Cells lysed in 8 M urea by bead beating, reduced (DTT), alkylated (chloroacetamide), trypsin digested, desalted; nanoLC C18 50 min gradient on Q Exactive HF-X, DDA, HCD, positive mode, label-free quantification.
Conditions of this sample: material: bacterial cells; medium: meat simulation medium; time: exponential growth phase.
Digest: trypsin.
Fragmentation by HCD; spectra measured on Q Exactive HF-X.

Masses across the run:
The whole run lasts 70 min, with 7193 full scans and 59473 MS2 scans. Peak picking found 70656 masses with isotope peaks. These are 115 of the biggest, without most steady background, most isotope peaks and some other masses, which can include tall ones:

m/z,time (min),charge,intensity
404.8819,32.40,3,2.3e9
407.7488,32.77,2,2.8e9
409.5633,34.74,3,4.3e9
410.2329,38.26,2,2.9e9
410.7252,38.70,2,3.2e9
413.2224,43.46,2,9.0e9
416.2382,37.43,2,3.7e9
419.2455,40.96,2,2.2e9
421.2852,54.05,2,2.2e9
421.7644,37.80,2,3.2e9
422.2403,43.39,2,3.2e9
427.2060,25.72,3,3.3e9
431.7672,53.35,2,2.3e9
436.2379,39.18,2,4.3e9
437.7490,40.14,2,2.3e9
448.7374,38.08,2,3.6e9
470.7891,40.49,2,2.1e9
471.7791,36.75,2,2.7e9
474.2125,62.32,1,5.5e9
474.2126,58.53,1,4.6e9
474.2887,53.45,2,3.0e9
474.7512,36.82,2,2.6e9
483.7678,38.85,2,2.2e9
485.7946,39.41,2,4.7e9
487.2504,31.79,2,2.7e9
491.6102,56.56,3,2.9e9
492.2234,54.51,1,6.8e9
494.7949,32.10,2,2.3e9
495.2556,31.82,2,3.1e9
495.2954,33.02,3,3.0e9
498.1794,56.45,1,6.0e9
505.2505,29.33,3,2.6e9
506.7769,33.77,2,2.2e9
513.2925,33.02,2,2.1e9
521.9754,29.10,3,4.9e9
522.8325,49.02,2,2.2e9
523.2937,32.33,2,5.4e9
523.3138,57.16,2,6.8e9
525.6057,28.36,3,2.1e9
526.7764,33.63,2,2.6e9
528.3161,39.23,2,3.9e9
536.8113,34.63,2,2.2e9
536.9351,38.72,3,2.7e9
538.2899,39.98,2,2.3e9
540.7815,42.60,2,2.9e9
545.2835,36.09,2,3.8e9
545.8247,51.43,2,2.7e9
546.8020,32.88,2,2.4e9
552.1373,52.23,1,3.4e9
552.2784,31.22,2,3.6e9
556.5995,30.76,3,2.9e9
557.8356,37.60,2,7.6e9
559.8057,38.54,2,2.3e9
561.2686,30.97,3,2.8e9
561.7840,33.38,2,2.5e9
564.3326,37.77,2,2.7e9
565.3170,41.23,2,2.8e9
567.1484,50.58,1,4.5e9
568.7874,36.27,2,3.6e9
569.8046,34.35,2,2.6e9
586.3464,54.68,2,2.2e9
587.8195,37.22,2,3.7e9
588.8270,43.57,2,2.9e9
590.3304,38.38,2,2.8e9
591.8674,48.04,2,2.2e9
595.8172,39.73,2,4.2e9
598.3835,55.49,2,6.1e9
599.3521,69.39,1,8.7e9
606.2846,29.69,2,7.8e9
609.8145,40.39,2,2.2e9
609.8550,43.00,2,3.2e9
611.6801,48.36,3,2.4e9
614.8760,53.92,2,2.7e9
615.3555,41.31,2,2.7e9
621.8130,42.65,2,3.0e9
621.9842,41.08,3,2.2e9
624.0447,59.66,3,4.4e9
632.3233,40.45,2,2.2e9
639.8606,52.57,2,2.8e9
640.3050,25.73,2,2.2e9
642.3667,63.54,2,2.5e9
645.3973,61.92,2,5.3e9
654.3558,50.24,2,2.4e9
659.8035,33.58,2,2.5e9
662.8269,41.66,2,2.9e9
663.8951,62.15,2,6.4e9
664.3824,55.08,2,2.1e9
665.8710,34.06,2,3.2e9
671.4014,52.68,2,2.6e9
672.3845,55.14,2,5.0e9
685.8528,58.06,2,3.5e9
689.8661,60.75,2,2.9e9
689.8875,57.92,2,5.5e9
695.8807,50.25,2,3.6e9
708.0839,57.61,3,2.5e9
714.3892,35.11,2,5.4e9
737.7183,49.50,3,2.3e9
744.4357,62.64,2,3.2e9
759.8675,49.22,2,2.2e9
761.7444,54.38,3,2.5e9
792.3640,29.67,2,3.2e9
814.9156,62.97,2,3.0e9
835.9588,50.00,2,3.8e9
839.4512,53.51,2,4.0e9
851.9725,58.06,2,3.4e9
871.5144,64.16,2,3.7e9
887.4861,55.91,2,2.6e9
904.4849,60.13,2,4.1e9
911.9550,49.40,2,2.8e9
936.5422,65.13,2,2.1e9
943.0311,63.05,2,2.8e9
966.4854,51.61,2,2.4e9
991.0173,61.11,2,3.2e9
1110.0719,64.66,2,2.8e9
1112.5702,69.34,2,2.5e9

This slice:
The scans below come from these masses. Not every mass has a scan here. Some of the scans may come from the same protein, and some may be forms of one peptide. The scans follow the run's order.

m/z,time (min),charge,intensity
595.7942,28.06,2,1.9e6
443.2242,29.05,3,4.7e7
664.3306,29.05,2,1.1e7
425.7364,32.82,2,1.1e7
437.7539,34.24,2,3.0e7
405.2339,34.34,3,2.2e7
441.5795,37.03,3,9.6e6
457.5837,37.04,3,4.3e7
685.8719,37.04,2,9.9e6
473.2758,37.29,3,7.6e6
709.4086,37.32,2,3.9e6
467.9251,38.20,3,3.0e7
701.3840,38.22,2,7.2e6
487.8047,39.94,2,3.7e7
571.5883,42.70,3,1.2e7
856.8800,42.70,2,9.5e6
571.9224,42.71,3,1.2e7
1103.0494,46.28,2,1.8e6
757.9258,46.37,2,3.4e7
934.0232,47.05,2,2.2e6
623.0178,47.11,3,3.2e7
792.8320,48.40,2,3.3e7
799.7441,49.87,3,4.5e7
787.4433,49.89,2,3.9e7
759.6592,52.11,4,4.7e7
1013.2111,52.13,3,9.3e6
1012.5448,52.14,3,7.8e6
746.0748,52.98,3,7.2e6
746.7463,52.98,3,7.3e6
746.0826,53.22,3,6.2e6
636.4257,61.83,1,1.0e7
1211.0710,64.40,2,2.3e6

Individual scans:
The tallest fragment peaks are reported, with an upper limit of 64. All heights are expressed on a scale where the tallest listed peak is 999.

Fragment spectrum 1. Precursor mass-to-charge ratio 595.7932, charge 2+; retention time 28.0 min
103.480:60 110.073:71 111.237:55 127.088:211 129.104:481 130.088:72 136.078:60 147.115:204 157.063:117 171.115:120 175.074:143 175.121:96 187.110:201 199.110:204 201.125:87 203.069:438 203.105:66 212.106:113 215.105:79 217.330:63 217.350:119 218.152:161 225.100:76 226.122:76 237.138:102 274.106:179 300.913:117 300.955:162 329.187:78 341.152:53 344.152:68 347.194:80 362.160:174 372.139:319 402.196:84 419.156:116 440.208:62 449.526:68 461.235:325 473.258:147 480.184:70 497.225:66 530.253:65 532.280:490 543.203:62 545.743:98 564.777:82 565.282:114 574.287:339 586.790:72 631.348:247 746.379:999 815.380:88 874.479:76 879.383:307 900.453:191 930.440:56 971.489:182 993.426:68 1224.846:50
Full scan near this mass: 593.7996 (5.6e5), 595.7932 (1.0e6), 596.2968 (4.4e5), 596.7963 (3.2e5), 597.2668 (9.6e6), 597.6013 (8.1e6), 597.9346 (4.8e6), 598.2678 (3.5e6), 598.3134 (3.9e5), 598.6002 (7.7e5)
Fragment ions: -
Match: no reliable match

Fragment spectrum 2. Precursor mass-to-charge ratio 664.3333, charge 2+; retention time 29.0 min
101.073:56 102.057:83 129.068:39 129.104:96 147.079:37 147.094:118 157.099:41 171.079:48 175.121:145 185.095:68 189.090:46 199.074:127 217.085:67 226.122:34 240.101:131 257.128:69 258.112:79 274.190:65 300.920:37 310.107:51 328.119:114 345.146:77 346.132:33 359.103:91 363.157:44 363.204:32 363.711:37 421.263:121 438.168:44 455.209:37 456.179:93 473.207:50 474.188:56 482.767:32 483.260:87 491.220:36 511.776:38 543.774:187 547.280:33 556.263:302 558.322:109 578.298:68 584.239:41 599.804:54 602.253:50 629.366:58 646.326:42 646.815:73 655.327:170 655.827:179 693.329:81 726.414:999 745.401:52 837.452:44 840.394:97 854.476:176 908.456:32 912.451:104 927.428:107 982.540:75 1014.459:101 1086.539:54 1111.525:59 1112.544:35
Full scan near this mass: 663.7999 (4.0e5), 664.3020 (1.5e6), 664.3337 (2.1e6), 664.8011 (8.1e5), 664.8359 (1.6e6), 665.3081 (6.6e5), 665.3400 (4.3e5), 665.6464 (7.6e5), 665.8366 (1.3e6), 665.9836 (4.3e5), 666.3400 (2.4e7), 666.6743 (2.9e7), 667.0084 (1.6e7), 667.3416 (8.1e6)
Fragment ions:
y1 +R 175.121
y2 +V 274.190
y3 +F 421.263
y4 +H 558.322
y5 +A 629.366
y6 +P 726.414
y6^2+ 363.711
y7 +Q 854.476
y8 +Q 982.540
y10^2+ +SE 599.804
b2 +ES 217.085
b3 +E 346.132
b4 +Q 474.188
b5 +Q 602.253
y7-NH3 837.452
y8-NH3^2+ 483.260
b2-H2O 199.074
b3-H2O 328.119
b4-H2O 456.179
b5-H2O 584.239
a1 102.057
a2 189.090
p-H2O^2+ 655.327
p-NH3^2+ 655.827
int QP 226.122
int EQ-H2O 240.101
int QQ 257.128
int EQ 258.112
int SEQ 345.146
int SEQQ 473.207
imm(Q) 101.073
Match: ESEQQPAHFVR, confident
Source protein: Cd(2+)-exporting ATPase (cadA, A0A7Z8CZW0)

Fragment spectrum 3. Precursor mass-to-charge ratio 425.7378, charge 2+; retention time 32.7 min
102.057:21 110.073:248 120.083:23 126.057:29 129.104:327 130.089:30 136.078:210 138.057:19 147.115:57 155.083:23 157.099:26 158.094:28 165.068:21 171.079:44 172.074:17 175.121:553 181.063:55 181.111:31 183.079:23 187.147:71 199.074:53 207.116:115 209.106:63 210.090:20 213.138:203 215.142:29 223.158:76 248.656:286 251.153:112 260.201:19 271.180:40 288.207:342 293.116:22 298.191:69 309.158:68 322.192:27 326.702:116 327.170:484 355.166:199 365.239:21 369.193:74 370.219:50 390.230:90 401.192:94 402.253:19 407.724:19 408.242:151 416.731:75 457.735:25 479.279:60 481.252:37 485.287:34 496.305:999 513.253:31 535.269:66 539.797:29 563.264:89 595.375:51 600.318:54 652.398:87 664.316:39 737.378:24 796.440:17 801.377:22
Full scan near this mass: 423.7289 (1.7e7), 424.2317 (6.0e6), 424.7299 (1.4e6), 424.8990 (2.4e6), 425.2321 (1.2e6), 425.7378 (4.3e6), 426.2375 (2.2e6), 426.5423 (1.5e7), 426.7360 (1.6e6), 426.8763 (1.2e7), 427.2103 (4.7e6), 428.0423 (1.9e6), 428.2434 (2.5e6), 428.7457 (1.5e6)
Fragment ions:
y1 +R 175.121
y2 +I 288.207
b5 563.264
y1-NH3 158.094
y2-NH3 271.180
a5 535.269
p-H2O^2+ 416.731
Match: TTGRM[+15.9949]IR, leaning
Source protein: DNA topoisomerase (CNY62_01530, A0A1D2LZI6, Brochothrix thermosphacta), if the peptide is right

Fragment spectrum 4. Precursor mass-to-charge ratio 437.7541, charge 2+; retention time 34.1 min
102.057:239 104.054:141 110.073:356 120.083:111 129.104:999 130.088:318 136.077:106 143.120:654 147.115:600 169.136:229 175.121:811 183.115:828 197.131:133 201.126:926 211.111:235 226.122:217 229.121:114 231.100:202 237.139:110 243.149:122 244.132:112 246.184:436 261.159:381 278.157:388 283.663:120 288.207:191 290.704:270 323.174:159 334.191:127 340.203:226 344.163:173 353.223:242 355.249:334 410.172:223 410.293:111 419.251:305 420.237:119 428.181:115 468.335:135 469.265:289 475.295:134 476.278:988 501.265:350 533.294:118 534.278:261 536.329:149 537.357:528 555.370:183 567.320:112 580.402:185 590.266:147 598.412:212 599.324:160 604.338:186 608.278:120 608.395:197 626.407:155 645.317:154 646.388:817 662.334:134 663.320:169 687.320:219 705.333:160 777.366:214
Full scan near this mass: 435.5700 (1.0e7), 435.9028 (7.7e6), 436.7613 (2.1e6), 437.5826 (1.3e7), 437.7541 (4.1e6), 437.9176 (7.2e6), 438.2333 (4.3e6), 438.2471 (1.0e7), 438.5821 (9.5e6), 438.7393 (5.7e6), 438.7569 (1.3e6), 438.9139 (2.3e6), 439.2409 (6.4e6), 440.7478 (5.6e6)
Fragment ions:
y1 +K 147.115
y2 +V 246.184
y4 +TE 476.278
y6 +GI 646.388
b2 +EV 229.121
y1-H2O 129.104
y1-NH3 130.088
b2-H2O 211.111
a1 102.057
a2 201.126
Match: EVGITEVK, fairly confident
Source protein: Cd(2+)-exporting ATPase (cadA, A0A7Z8CZW0)

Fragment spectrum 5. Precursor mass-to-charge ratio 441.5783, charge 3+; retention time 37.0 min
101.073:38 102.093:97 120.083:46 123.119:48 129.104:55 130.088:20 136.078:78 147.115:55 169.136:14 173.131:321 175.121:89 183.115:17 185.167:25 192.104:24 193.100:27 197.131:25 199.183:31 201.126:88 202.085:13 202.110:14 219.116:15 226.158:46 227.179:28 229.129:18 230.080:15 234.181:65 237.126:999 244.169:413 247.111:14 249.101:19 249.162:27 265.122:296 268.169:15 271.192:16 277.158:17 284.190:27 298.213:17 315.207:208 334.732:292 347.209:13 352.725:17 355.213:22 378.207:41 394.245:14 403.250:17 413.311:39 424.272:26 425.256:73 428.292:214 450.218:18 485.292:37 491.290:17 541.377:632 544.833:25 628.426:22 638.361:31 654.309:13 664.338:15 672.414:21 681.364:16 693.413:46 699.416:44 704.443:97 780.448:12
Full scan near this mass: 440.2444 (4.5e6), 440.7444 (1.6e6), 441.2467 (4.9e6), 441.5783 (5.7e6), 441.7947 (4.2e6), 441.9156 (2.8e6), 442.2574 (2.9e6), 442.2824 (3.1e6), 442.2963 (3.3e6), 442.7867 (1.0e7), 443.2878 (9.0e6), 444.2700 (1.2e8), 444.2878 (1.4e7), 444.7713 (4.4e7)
Fragment ions:
y1 +K 147.115
y3 +AH 355.213
y6 +PQI 693.413
y6^2+ 347.209
y7 +S 780.448
b2 +SL 201.126
y1-H2O 129.104
y1-NH3 130.088
b2-H2O 183.115
a2 173.131
imm(Q) 101.073
Match: SLLDNSPQIAHK, fairly confident
Source protein: Cd(2+)-exporting ATPase (cadA, A0A7Z8CZW0)

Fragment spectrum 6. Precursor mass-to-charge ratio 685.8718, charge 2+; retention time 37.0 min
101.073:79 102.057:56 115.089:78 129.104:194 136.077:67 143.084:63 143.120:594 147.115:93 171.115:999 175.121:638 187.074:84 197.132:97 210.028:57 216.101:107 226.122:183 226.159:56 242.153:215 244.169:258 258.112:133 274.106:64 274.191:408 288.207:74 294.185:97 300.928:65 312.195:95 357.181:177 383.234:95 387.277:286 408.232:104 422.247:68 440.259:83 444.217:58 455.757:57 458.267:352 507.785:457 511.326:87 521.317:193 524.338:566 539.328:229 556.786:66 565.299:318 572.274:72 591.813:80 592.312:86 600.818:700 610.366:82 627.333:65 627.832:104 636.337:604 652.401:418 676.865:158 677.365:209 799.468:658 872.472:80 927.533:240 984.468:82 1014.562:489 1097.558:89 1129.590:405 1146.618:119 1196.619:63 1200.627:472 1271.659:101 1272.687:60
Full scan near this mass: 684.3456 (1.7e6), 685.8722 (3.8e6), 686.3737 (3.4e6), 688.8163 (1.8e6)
Fragment ions:
y1 +R 175.121
y2 +V 274.191
y3 +I 387.277
y4 +H 524.338
y5 +Q 652.401
y6 +F 799.468
y7 +Q 927.533
y8 +S 1014.562
y8^2+ 507.785
y9 +D 1129.590
y9^2+ 565.299
y10 +A 1200.627
y10^2+ 600.818
y11 +A 1271.659
y11^2+ 636.337
b2 +VA 171.115
b3 +A 242.153
b4 +D 357.181
b5 +S 444.217
b6 +Q 572.274
b9 +FQH 984.468
b10 +I 1097.558
b11 +V 1196.619
y7-NH3^2+ 455.757
y9-NH3^2+ 556.786
y10-H2O^2+ 591.813
y11-H2O^2+ 627.333
a2 143.120
p-H2O^2+ 676.865
int AA-CO 115.089
int AA 143.084
int AD 187.074
int SQ 216.101
int AAD 258.112
int ADS 274.106
imm(Q) 101.073
y10-H2O^2+ M+1 592.312
p-H2O^2+ M+1 677.365
Match: VAADSQFQHIVR, confident
Source protein: Cd(2+)-exporting ATPase (cadA, A0A7Z8CZW0)

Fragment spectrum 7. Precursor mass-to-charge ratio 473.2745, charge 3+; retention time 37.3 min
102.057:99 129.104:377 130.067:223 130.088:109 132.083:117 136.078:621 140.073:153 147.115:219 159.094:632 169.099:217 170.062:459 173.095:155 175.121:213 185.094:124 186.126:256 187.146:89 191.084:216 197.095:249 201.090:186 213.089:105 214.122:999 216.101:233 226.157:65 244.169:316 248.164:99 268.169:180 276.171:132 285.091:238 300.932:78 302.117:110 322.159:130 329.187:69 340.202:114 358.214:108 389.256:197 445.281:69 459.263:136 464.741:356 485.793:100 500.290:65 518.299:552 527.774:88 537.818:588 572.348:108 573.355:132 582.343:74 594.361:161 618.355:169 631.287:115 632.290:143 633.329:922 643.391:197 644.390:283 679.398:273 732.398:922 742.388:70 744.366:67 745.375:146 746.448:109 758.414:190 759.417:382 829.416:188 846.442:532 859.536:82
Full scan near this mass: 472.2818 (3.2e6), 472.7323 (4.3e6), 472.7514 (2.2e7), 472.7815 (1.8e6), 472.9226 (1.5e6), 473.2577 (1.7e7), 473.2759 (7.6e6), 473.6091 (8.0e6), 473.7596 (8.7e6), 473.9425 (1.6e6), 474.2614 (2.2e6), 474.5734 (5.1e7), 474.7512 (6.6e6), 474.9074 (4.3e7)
Fragment ions:
y1 +K 147.115
y2 +T 248.164
y6 618.355
y7 +K 746.448
y8 +L 859.536
y10^2+ +SQ 537.818
y11^2+ +I 594.361
y1-H2O 129.104
y1-NH3 130.088
y9-NH3^2+ 485.793
b2-H2O 213.089
a1 102.057
Match: ETISQLKAEGLTK, fairly confident
Source protein: Cd(2+)-exporting ATPase (cadA, A0A7Z8CZW0)
Probably mixed in: VNVDELTR/2 at m/z 473.26, with y1 175.121, b2 214.122, y2 276.171, y3 389.256, y4 518.299, y5 633.329, y6 732.398, y7 846.442

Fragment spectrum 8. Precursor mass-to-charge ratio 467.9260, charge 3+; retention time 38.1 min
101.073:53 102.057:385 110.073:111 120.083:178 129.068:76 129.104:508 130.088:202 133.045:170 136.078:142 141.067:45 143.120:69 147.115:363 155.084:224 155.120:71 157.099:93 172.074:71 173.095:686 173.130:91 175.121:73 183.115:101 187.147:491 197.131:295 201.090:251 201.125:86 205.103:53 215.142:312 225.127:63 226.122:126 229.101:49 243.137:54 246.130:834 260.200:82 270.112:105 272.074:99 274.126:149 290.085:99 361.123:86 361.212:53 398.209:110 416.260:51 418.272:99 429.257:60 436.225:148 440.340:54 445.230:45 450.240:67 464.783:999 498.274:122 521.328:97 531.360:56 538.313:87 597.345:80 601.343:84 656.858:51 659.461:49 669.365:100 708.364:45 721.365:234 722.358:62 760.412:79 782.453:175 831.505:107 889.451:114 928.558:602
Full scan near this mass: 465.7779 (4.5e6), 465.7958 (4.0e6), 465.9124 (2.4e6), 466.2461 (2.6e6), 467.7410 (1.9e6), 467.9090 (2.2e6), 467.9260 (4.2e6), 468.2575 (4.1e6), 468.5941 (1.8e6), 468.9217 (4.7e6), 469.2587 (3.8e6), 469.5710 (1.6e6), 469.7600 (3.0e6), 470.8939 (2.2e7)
Fragment ions:
y1 +K 147.115
y2 +L 260.200
y4 +SA 418.272
y5 +I 531.360
y6 +K 659.461
y8 +GD 831.505
y8^2+ 416.260
y9 +P 928.558
y9^2+ 464.783
y10^2+ +L 521.328
y11^2+ +C[+57.0215] 601.343
b2 +AE 201.090
b3 +C[+57.0215] 361.123
y1-H2O 129.104
y1-NH3 130.088
y4-NH3^2+ 201.125
y12-H2O^2+ 656.858
a2 173.095
int PGD 270.112
int PGDK 398.209
imm(E) 102.057
imm(C(cam)) 133.045
Match: AEC[+57.0215]LPGDKISALK, confident
Source protein: Cd(2+)-exporting ATPase (cadA, A0A7Z8CZW0)
Probably mixed in: ELNGVEYVHVDK/3 at m/z 467.91, with b2 243.137, y3 361.212, y4 498.274, y5 597.345, y6 760.412, y7 889.451

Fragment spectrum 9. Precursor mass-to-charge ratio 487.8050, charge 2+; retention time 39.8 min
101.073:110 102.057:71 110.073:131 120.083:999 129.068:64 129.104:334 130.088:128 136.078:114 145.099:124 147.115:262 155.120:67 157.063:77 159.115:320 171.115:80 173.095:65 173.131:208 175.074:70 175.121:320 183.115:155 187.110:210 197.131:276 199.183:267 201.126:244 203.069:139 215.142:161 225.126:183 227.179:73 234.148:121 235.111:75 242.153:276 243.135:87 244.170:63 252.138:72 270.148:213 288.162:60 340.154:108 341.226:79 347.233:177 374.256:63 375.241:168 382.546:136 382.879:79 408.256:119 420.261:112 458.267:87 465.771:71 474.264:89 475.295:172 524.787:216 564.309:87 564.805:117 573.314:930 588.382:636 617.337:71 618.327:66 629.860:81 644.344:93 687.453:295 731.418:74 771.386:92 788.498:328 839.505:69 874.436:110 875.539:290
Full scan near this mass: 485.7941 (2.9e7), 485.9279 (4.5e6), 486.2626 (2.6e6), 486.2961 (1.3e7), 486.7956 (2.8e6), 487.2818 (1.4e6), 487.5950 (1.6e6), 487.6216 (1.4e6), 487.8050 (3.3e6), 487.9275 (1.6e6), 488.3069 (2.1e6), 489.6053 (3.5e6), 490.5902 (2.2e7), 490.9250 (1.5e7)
Fragment ions:
y1 +K 147.115
y2 +S 234.148
y3 +L 347.233
y4 +Q 475.295
y5 +I 588.382
y6 +V 687.453
y7 +T 788.498
y8 +S 875.539
b2 +VS 187.110
b3 +T 288.162
y1-H2O 129.104
y1-NH3 130.088
y4-NH3 458.267
b3-H2O 270.148
a2 159.115
int VIQ 341.226
imm(Q) 101.073
Match: VSTVIQLSK, confident
Source protein: Cd(2+)-exporting ATPase (cadA, A0A7Z8CZW0)

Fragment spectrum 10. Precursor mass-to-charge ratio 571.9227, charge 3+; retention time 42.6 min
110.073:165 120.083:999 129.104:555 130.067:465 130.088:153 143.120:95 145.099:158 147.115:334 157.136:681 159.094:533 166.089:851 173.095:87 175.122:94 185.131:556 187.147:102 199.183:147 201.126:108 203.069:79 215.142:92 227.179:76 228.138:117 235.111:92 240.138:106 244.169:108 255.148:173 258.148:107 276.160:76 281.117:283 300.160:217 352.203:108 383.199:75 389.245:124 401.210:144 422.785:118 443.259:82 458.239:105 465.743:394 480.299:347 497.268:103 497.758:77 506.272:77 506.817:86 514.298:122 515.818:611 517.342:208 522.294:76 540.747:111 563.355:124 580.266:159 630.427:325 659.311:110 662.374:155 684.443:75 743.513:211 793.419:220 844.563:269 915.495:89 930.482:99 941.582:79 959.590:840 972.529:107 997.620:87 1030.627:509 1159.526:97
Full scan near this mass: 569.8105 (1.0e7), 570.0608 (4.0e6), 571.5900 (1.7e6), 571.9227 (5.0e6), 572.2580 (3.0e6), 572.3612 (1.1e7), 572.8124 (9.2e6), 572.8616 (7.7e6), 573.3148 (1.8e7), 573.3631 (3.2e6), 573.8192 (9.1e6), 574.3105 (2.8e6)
Fragment ions:
y1 +F 166.089
y2 +D 281.117
b2 +KE 258.148
b10 1159.526
b10^2+ 580.266
b2-H2O 240.138
imm(F) 120.083
imm(W) 159.094
Match: KEAEKVEDDDWSDF selected as M+1, leaning
Source protein: PspC domain-containing protein (MX635_08160, A0AAW8R9N2), if the peptide is right

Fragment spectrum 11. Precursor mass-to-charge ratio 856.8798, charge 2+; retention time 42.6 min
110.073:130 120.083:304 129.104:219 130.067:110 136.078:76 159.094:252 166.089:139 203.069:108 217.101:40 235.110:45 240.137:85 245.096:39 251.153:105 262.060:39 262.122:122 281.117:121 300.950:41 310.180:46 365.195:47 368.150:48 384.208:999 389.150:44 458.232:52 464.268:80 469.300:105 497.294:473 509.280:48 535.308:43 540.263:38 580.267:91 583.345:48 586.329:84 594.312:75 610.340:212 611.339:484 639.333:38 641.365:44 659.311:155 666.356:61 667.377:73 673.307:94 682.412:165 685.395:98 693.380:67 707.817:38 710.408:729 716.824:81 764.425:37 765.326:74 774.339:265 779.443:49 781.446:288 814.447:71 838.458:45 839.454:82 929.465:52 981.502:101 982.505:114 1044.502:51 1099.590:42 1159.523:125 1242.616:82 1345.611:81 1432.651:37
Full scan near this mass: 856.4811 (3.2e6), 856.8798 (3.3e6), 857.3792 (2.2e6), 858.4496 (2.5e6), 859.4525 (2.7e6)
Fragment ions:
y1 +F 166.089
y2 +D 281.117
y3 +S 368.150
b4 458.232
b5 +K 586.329
b6 +V 685.395
b7 +E 814.447
b8 +D 929.465
b9 +D 1044.502
b10 +D 1159.523
b10^2+ 580.267
b11 +W 1345.611
b11^2+ 673.307
b12 +S 1432.651
b12^2+ 716.824
b13^2+ +D 774.339
b2-H2O 240.137
b6-H2O 667.377
b12-H2O^2+ 707.817
b13-H2O^2+ 765.326
int DWS 389.150
imm(F) 120.083
imm(W) 159.094
Match: KEAEKVEDDDWSDF, confident
Source protein: PspC domain-containing protein (MX635_08160, A0AAW8R9N2)

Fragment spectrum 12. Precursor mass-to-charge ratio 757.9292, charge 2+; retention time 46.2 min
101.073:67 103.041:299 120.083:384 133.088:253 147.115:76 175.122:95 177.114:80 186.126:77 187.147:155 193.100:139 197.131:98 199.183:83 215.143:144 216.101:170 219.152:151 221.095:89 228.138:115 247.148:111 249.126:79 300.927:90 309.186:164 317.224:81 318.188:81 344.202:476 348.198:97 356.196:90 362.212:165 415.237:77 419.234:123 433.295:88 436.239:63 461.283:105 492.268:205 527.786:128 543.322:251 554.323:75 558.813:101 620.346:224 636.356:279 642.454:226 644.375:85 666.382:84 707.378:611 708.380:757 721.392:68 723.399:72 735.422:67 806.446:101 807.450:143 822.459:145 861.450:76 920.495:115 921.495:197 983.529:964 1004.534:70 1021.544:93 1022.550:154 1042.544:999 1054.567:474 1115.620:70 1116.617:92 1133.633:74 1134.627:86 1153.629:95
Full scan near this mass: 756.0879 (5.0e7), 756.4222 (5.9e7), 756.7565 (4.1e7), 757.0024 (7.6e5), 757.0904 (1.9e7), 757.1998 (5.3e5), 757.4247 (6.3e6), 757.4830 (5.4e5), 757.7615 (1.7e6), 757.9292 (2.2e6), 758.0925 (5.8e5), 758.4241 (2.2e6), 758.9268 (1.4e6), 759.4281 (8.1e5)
Fragment ions:
y1 +K 147.115
y3 +GI 317.224
y5 +PE 543.322
y6 +T 644.375
y9 +PNQ 983.529
y9^2+ 492.268
y10 +A 1054.567
y10^2+ 527.786
y11 +V 1153.629
b2 +LT 215.143
b3 +F 362.212
b4 +V 461.283
b2-H2O 197.131
b3-H2O 344.202
a2 187.147
int FVA 318.188
int TFV 348.198
int FVAP 415.237
int TFVA 419.234
imm(Q) 101.073
imm(F) 120.083
Match: LTFVAPNQTPEGIK, fairly confident
Source protein: Cd(2+)-exporting ATPase (cadA, A0A7Z8CZW0)

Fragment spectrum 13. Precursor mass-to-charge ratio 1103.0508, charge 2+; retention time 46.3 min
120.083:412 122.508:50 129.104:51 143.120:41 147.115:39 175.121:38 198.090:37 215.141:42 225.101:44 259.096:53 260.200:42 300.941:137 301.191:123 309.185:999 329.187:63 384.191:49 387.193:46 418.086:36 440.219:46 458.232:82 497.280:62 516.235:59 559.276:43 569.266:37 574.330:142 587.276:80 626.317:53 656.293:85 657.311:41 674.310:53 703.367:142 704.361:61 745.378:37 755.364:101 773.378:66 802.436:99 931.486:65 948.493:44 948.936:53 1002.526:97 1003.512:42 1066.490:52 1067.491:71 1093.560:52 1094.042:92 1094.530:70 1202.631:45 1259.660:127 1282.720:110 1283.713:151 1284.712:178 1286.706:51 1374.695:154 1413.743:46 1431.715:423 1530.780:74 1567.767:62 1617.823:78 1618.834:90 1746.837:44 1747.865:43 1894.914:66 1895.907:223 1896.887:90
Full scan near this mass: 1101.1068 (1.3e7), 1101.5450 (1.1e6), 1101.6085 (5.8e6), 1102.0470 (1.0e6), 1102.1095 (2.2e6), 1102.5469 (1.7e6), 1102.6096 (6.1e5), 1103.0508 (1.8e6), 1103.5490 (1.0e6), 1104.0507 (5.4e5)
Fragment ions:
y1 +K 147.115
y2 +I 260.200
y5 +GQE 574.330
y6 +E 703.367
y7 +V 802.436
y8 +E 931.486
y9 +A 1002.526
y11 +VT 1202.631
y12 +G 1259.660
y13 +N[+0.9840] 1374.695
y14 +G 1431.715
y15 +V 1530.780
y16 +S 1617.823
b4 329.187
b5 +E 458.232
b6 +E 587.276
b7 +S 674.310
b8 +V 773.378
y1-H2O 129.104
b3-H2O 198.090
b5-H2O 440.219
b6-H2O 569.266
b7-H2O 656.293
b8-H2O 755.364
a4 301.191
a6 559.276
a8 745.378
p-NH3^2+ 1094.042
int SGIE 387.193
y16 M+1 1618.834
Match: ASGIEESVGN[+0.9840]GVTAEVEGQEIK selected as M+1, fairly confident
Source protein: Cd(2+)-exporting ATPase (cadA, A0A7Z8CZW0)

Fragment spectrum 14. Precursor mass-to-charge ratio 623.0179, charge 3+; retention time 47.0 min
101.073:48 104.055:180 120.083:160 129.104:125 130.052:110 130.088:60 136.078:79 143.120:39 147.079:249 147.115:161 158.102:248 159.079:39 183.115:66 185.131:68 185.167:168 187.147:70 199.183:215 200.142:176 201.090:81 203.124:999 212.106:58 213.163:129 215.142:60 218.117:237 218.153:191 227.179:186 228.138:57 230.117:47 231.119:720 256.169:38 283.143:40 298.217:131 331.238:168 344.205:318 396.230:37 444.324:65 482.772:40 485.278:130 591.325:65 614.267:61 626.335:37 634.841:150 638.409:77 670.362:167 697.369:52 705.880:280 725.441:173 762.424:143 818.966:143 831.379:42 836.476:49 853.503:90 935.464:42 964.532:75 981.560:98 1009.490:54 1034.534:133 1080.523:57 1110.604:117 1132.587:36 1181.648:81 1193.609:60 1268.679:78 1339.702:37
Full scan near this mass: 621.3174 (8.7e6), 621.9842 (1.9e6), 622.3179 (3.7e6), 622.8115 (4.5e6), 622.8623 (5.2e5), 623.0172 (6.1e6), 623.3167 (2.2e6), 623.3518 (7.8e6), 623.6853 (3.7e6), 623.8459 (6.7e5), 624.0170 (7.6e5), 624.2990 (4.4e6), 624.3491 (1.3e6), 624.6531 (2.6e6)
Fragment ions:
y1 +K 147.115
y2 +A 218.153
y3 +L 331.238
y4 +I 444.324
y6 +GH 638.409
y7 +S 725.441
y8 +Q 853.503
y9 +Q 981.560
y10 +E 1110.604
y11 +A 1181.648
y11^2+ 591.325
y12 +S 1268.679
y12^2+ 634.841
y13^2+ +A 670.362
y14^2+ +A 705.880
y15^2+ +L 762.424
y16^2+ +L 818.966
b2 +MV 231.119
b3 +L 344.205
y1-H2O 129.104
y1-NH3 130.088
y2-H2O 200.142
y8-NH3 836.476
y9-NH3 964.532
y9-NH3^2+ 482.772
y12-NH3^2+ 626.335
y14-NH3^2+ 697.369
a2 203.124
int AS 159.079
int LA 185.131
int VL-CO 185.167
int LL-CO 199.183
int AE 201.090
int AAS-H2O 212.106
int VL 213.163
int LL 227.179
int AAS 230.117
int LAA 256.169
int LLA 298.217
imm(Q) 101.073
imm(M) 104.055
Match: MVLLAASAEQQSGHILAK, confident
Source protein: Cd(2+)-exporting ATPase (cadA, A0A7Z8CZW0)

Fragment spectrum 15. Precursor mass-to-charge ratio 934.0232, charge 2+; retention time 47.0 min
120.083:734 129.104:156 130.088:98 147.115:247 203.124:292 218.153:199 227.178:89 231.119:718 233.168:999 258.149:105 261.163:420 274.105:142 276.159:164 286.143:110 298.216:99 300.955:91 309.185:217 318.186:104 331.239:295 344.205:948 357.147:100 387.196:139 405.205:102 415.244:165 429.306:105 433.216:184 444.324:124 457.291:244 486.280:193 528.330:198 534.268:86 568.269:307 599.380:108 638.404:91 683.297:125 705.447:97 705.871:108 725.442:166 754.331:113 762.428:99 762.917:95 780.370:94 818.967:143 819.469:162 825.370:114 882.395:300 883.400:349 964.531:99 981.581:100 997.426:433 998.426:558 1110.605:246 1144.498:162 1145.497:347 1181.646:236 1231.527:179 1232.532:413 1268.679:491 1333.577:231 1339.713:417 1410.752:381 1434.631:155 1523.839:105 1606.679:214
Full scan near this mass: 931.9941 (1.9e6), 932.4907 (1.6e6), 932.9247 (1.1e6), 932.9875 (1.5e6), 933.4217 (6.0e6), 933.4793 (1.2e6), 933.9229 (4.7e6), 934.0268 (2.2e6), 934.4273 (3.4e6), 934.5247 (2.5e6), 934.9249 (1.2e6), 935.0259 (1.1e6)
The same neutral mass as scan 14, at another charge and at about the same time. The peaks in common include scan 14's y4, y6, y7, y10, y11, y12, y15^2+ and y16^2+.
Fragment ions:
y1 +K 147.115
y2 +A 218.153
y3 +L 331.239
y4 +I 444.324
y6 +GH 638.404
y7 +S 725.442
y10 +EQQ 1110.605
y11 +A 1181.646
y12 +S 1268.679
y13 +A 1339.713
y14 +A 1410.752
y15 +L 1523.839
y15^2+ 762.428
y16^2+ +L 818.967
b2 +MV 231.119
b3 +L 344.205
b4 +L 457.291
b5 +A 528.330
y1-H2O 129.104
y1-NH3 130.088
y9-NH3 964.531
a2 203.124
int LLA 298.216
y16^2+ M+1 819.469
Match: MVLLAASAEQQSGHILAK, confident
Source protein: Cd(2+)-exporting ATPase (cadA, A0A7Z8CZW0)

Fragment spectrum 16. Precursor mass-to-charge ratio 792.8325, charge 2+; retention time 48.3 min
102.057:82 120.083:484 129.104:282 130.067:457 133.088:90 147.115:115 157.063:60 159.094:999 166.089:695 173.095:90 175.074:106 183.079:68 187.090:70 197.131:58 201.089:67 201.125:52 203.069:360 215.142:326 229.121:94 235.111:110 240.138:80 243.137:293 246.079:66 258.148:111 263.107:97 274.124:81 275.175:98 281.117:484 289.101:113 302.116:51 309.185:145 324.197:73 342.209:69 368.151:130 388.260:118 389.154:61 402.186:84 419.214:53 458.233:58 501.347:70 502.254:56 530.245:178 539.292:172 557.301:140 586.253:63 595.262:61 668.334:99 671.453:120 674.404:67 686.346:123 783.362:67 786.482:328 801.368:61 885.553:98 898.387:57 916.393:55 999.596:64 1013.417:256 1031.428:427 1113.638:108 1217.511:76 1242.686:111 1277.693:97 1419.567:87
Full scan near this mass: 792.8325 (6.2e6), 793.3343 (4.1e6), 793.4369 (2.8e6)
Relative to scan 11, this peptide measures about 128.09 Da lighter. Shared peaks include that scan's y1, y2 and y3. Shifted by that mass: scan 11's b5 to 458.233 (b4 here), b6 to 557.301 (b5 here), b7 to 686.346 (b6 here), b8 to 801.368 (b7 here), b9 to 916.393 (b8 here).
Fragment ions:
y1 +F 166.089
y2 +D 281.117
y3 +S 368.151
b2 +EA 201.089
b4 +EK 458.233
b5 +V 557.301
b6 +E 686.346
b7 +D 801.368
b8 +D 916.393
b9 +D 1031.428
b10 +W 1217.511
b12 +SD 1419.567
y2-H2O 263.107
b2-H2O 183.079
b5-H2O 539.292
b6-H2O 668.334
b7-H2O 783.362
b8-H2O 898.387
b9-H2O 1013.417
a1 102.057
a2 173.095
int SD-CO 175.074
int VE-CO 201.125
int SD 203.069
int VE 229.121
int EK-H2O 240.138
int EK 258.148
int WS 274.124
int DW 302.116
int DWS 389.154
imm(F) 120.083
imm(W) 159.094
Match: EAEKVEDDDWSDF, confident
Source protein: PspC domain-containing protein (MX635_08160, A0AAW8R9N2)

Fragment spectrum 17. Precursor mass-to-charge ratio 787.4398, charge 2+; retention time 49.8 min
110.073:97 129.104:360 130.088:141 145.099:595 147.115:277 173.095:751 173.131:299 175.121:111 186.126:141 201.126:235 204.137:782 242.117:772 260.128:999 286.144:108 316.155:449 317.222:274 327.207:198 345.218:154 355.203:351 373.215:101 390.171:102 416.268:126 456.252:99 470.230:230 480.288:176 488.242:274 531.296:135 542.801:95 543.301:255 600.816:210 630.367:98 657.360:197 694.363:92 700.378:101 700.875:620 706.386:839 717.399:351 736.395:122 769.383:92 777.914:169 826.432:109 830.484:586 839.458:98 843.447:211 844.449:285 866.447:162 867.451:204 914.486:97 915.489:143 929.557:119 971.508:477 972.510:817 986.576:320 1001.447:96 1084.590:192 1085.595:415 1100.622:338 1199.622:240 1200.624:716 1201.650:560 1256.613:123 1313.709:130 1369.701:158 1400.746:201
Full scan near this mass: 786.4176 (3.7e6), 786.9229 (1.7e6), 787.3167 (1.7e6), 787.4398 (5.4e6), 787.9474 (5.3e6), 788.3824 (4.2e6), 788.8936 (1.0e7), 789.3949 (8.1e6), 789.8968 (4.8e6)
Fragment ions:
y1 +R 175.121
y3 +QI 416.268
y4 +D 531.296
y5 +V 630.367
y6 +S 717.399
y7 +L 830.484
y8 +V 929.557
y9 +G 986.576
y10 +N 1100.622
b3 +TGT 260.128
b4 +L 373.215
y6-NH3 700.378
b3-H2O 242.117
b4-H2O 355.203
b5-H2O 456.252
a4 345.218
Match: TGTLTNGVLSVDQIR, confident
Source protein: Cd(2+)-exporting ATPase (cadA, A0A7Z8CZW0)

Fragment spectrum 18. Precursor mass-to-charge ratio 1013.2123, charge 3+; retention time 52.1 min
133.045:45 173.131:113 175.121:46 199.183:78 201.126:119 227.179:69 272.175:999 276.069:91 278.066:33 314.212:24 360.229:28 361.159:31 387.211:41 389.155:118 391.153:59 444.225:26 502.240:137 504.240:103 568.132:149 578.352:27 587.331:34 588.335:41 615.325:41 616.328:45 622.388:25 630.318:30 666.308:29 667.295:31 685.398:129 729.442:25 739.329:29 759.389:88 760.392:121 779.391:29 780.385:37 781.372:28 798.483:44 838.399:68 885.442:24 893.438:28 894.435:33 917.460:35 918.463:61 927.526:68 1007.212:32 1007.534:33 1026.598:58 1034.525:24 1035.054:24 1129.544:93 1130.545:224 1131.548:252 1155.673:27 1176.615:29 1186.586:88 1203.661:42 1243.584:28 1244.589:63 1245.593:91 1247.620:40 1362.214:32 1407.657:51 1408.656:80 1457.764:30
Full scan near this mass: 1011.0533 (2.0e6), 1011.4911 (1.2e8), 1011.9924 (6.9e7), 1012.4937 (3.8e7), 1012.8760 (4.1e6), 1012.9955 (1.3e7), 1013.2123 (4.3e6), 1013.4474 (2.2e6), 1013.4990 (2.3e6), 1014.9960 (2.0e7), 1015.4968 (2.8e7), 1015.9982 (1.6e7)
Fragment ions:
y3 +NVK 360.229
y6 +PVE 685.398
y7 +L 798.483
y8 +E 927.526
y9 +V 1026.598
y21^2+ 1203.661
b2 +SL 201.126
b3 +L 314.212
b6 +DNS 630.318
b11 1176.615
b8-NH3 838.399
a2 173.131
Match: SLLDNSPQIAHKYEGDQLVELPVENVK selected as M+2, fairly confident
Source protein: Cd(2+)-exporting ATPase (cadA, A0A7Z8CZW0)

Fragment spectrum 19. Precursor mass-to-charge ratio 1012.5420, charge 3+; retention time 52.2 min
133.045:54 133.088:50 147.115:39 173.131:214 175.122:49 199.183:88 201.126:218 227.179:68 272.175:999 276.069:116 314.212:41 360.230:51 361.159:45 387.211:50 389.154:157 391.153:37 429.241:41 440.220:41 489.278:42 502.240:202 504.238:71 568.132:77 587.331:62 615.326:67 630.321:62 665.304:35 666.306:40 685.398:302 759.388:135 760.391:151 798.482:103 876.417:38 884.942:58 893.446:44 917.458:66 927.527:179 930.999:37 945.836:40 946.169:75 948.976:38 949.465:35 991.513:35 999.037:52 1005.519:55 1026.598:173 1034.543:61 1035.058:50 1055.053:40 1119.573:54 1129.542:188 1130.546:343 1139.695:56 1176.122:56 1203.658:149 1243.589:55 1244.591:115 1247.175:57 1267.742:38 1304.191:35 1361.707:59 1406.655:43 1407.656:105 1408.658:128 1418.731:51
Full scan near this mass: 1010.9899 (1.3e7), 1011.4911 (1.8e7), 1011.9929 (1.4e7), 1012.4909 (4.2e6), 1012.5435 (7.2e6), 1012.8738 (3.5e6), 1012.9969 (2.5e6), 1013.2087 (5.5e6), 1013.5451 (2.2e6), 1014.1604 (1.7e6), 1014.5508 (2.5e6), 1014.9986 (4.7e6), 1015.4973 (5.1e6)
Against scan 5, this peptide measures about 1712.89 Da heavier. Shared peaks include that scan's b2 and y1. Shifted by that mass, divided by the ion's charge: that scan's y6^2+ to 1203.658 (y21^2+ here).
Fragment ions:
y1 +K 147.115
y3 +NV 360.230
y4 +E 489.278
y6 +PV 685.398
y7 +L 798.482
y8 +E 927.527
y9 +V 1026.598
y10 +L 1139.695
y11 +Q 1267.742
y17^2+ 999.037
y21^2+ 1203.658
y22^2+ +S 1247.175
y23^2+ +N 1304.191
y24^2+ +D 1361.707
y25^3+ +L 945.836
b2 +SL 201.126
b3 +L 314.212
b4 +D 429.241
b6 +NS 630.321
b16^2+ 884.942
b17^2+ +Q 948.976
b18^2+ +L 1005.519
b19^2+ +V 1055.053
b20^2+ +E 1119.573
b21^2+ +L 1176.122
a2 173.131
int PVEN 440.220
y25^3+ M+1 946.169
Match: SLLDNSPQIAHKYEGDQLVELPVENVK, confident
Source protein: Cd(2+)-exporting ATPase (cadA, A0A7Z8CZW0)
Probably mixed in: LIC[+57.0215]DIYNPDGTPFAGDPR/2 at m/z 1010.99, with y1 175.122, b2 227.179, y2 272.175, b3 387.211, b4 502.240, b5 615.326, y7 759.388, y9 917.458, y11 1129.542, y12 1243.589, y13 1406.655

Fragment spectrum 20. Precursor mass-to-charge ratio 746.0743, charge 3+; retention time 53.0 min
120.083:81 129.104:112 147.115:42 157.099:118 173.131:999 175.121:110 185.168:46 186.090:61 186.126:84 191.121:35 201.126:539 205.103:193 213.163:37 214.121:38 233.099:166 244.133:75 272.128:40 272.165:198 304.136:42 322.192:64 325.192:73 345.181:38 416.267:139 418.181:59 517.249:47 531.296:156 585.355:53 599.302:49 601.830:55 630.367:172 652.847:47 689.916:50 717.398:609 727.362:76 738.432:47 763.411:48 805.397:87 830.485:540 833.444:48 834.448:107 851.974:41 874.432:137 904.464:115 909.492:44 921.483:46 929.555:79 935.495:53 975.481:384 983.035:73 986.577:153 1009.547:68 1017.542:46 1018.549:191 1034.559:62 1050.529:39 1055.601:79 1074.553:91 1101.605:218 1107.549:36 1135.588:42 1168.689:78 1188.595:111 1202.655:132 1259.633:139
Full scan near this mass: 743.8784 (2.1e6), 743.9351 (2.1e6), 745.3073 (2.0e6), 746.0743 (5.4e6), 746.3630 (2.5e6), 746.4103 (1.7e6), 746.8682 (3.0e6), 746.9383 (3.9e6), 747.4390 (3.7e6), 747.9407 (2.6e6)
Compared with scan 17, the neutral mass is about 662.34 Da heavier. The peaks in common include that scan's y1, y3, y4, y5, y6, y7, y8 and y9.
Fragment ions:
y1 +R 175.121
y3 +QI 416.267
y4 +D 531.296
y5 +V 630.367
y6 +S 717.398
y7 +L 830.485
y8 +V 929.555
y9 +G 986.577
y10 +N[+0.9840] 1101.605
y11 +T 1202.655
y11^2+ 601.830
y16^2+ 851.974
y17^2+ +D 909.492
y18^2+ +F 983.035
y19^2+ +A 1018.549
b2 +SI 201.126
b3 +A 272.165
b7 763.411
b9 +GT 921.483
b10 +L 1034.559
y19-H2O^2+ 1009.547
b10-NH3 1017.542
a2 173.131
int GV-CO 129.104
int GV 157.099
int VL-CO 185.168
int VL 213.163
int DK 244.133
int N[+0.9840]GV 272.128
int DKT 345.181
imm(F) 120.083
Match: SIAFDKTGTLTN[+0.9840]GVLSVDQIR, confident
Source protein: Cd(2+)-exporting ATPase (cadA, A0A7Z8CZW0)

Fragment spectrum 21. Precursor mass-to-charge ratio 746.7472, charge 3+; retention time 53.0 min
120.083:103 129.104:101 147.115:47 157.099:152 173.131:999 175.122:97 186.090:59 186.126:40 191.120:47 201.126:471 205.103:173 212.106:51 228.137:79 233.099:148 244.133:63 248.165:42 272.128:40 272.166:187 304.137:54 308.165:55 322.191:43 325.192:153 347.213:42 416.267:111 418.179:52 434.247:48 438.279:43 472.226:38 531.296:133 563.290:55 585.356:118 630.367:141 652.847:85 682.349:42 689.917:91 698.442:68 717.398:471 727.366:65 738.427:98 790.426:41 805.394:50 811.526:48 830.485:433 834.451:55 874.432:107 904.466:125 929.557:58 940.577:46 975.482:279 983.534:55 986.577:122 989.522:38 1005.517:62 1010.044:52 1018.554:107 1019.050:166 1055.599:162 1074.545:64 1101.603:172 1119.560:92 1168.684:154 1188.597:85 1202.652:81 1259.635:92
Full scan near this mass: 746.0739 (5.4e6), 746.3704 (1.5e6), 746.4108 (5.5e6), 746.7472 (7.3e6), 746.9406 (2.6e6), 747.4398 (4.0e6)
Fragment ions:
y1 +R 175.122
y3 +QI 416.267
y4 +D 531.296
y5 +V 630.367
y6 +S 717.398
y7 +L 830.485
y8 +V 929.557
y9 +G 986.577
y10 +N[+0.9840] 1101.603
y11 +T 1202.652
y19^2+ 1018.554
b2 +SI 201.126
b3 +A 272.166
y19-NH3^2+ 1010.044
a2 173.131
int GV-CO 129.104
int GV 157.099
int DK 244.133
int N[+0.9840]GV 272.128
imm(F) 120.083
y19^2+ M+1 1019.050
Match: SIAFDKTGTLTN[+0.9840]GVLSVDQIR selected as M+2, fairly confident
Source protein: Cd(2+)-exporting ATPase (cadA, A0A7Z8CZW0)

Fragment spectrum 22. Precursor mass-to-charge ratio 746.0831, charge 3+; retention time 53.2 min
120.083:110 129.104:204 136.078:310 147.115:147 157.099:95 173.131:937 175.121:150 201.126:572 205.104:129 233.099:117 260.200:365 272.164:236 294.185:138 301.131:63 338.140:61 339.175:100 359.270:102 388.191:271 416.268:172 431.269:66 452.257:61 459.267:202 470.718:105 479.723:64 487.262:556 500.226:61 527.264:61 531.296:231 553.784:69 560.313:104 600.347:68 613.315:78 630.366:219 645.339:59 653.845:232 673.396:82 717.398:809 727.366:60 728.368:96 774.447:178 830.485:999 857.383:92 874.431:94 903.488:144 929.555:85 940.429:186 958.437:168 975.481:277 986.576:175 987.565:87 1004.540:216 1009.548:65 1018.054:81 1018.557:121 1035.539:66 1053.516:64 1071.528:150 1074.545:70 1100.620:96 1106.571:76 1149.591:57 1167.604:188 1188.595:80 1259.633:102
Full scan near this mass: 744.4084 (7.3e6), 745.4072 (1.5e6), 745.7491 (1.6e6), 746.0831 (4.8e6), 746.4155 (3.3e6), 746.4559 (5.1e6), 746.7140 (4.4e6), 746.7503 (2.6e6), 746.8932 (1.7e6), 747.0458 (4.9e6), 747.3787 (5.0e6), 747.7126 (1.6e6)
Fragment ions:
y1 +R 175.121
y3 +QI 416.268
y4 +D 531.296
y5 +V 630.366
y6 +S 717.398
y7 +L 830.485
y8 +V 929.555
y9 +G 986.576
y10 +N 1100.620
y19^2+ 1018.054
b2 +SI 201.126
b3 +A 272.164
b13^2+ 653.845
y19-NH3^2+ 1009.548
b6-NH3 645.339
a2 173.131
int GV-CO 129.104
int GV 157.099
imm(F) 120.083
y19^2+ M+1 1018.557
Match: SIAFDKTGTLTNGVLSVDQIR selected as M+1, confident
Source protein: Cd(2+)-exporting ATPase (cadA, A0A7Z8CZW0)

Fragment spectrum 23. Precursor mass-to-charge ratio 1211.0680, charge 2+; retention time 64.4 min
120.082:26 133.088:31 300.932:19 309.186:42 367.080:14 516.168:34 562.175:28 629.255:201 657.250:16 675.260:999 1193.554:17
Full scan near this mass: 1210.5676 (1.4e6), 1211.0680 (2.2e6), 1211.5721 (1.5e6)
Fragment ions: -
Match: not identified

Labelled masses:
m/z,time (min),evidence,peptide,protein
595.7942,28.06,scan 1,unassigned,-
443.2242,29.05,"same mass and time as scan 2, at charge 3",ESEQQPAHFVR,cadA
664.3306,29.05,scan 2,ESEQQPAHFVR,cadA
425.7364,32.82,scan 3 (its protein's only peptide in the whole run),TTGRM[+15.9949]IR (uncertain),"DNA topoisomerase (A0A1D2LZI6), if the peptide is right (rests on one peptide)"
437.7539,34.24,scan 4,EVGITEVK,cadA
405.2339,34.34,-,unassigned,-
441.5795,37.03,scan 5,SLLDNSPQIAHK,cadA
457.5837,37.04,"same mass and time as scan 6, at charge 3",VAADSQFQHIVR,cadA
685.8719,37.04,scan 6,VAADSQFQHIVR,cadA
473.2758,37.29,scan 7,ETISQLKAEGLTK,cadA
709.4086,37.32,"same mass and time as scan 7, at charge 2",ETISQLKAEGLTK,cadA
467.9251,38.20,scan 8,AEC[+57.0215]LPGDKISALK,cadA
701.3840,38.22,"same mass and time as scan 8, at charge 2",AEC[+57.0215]LPGDKISALK,cadA
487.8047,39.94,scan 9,VSTVIQLSK,cadA
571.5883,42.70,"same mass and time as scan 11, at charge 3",KEAEKVEDDDWSDF,PspC domain-containing protein (A0AAW8R9N2)
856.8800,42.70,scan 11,KEAEKVEDDDWSDF,PspC domain-containing protein (A0AAW8R9N2)
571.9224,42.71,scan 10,KEAEKVEDDDWSDF selected as M+1 (uncertain),"PspC domain-containing protein (A0AAW8R9N2), if the peptide is right"
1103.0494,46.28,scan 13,ASGIEESVGN[+0.9840]GVTAEVEGQEIK selected as M+1,cadA
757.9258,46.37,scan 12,LTFVAPNQTPEGIK,cadA
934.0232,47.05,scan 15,MVLLAASAEQQSGHILAK,cadA
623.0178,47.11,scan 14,MVLLAASAEQQSGHILAK,cadA
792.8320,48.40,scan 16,EAEKVEDDDWSDF,PspC domain-containing protein (A0AAW8R9N2)
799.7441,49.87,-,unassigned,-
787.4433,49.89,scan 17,TGTLTNGVLSVDQIR,cadA
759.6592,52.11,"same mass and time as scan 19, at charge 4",SLLDNSPQIAHKYEGDQLVELPVENVK,cadA
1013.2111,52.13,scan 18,SLLDNSPQIAHKYEGDQLVELPVENVK selected as M+2,cadA
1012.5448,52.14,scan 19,SLLDNSPQIAHKYEGDQLVELPVENVK,cadA
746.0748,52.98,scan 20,SIAFDKTGTLTN[+0.9840]GVLSVDQIR,cadA
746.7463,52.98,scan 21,SIAFDKTGTLTN[+0.9840]GVLSVDQIR selected as M+2,cadA
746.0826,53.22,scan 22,SIAFDKTGTLTNGVLSVDQIR selected as M+1,cadA
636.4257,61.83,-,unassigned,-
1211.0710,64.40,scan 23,unassigned,-

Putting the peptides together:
- Scans 2, 4, 5, 6, 7, 8, 9, 12, 13, 14, 15, 17, 18, 19, 20, 21 and 22: 13 peptides of Cd(2+)-exporting ATPase (cadA, A0A7Z8CZW0). These scans cover residues 107-133, 197-208, 212-222, 300-320, 330-347, 361-382, 386-399, 427-439, 457-477 and 532-540 of its 602 residues.
- Scans 11 and 16: 2 peptides of PspC domain-containing protein (MX635_08160, A0AAW8R9N2). These scans cover residues 93-106 of its 106 residues. Scan 10 may belong here too.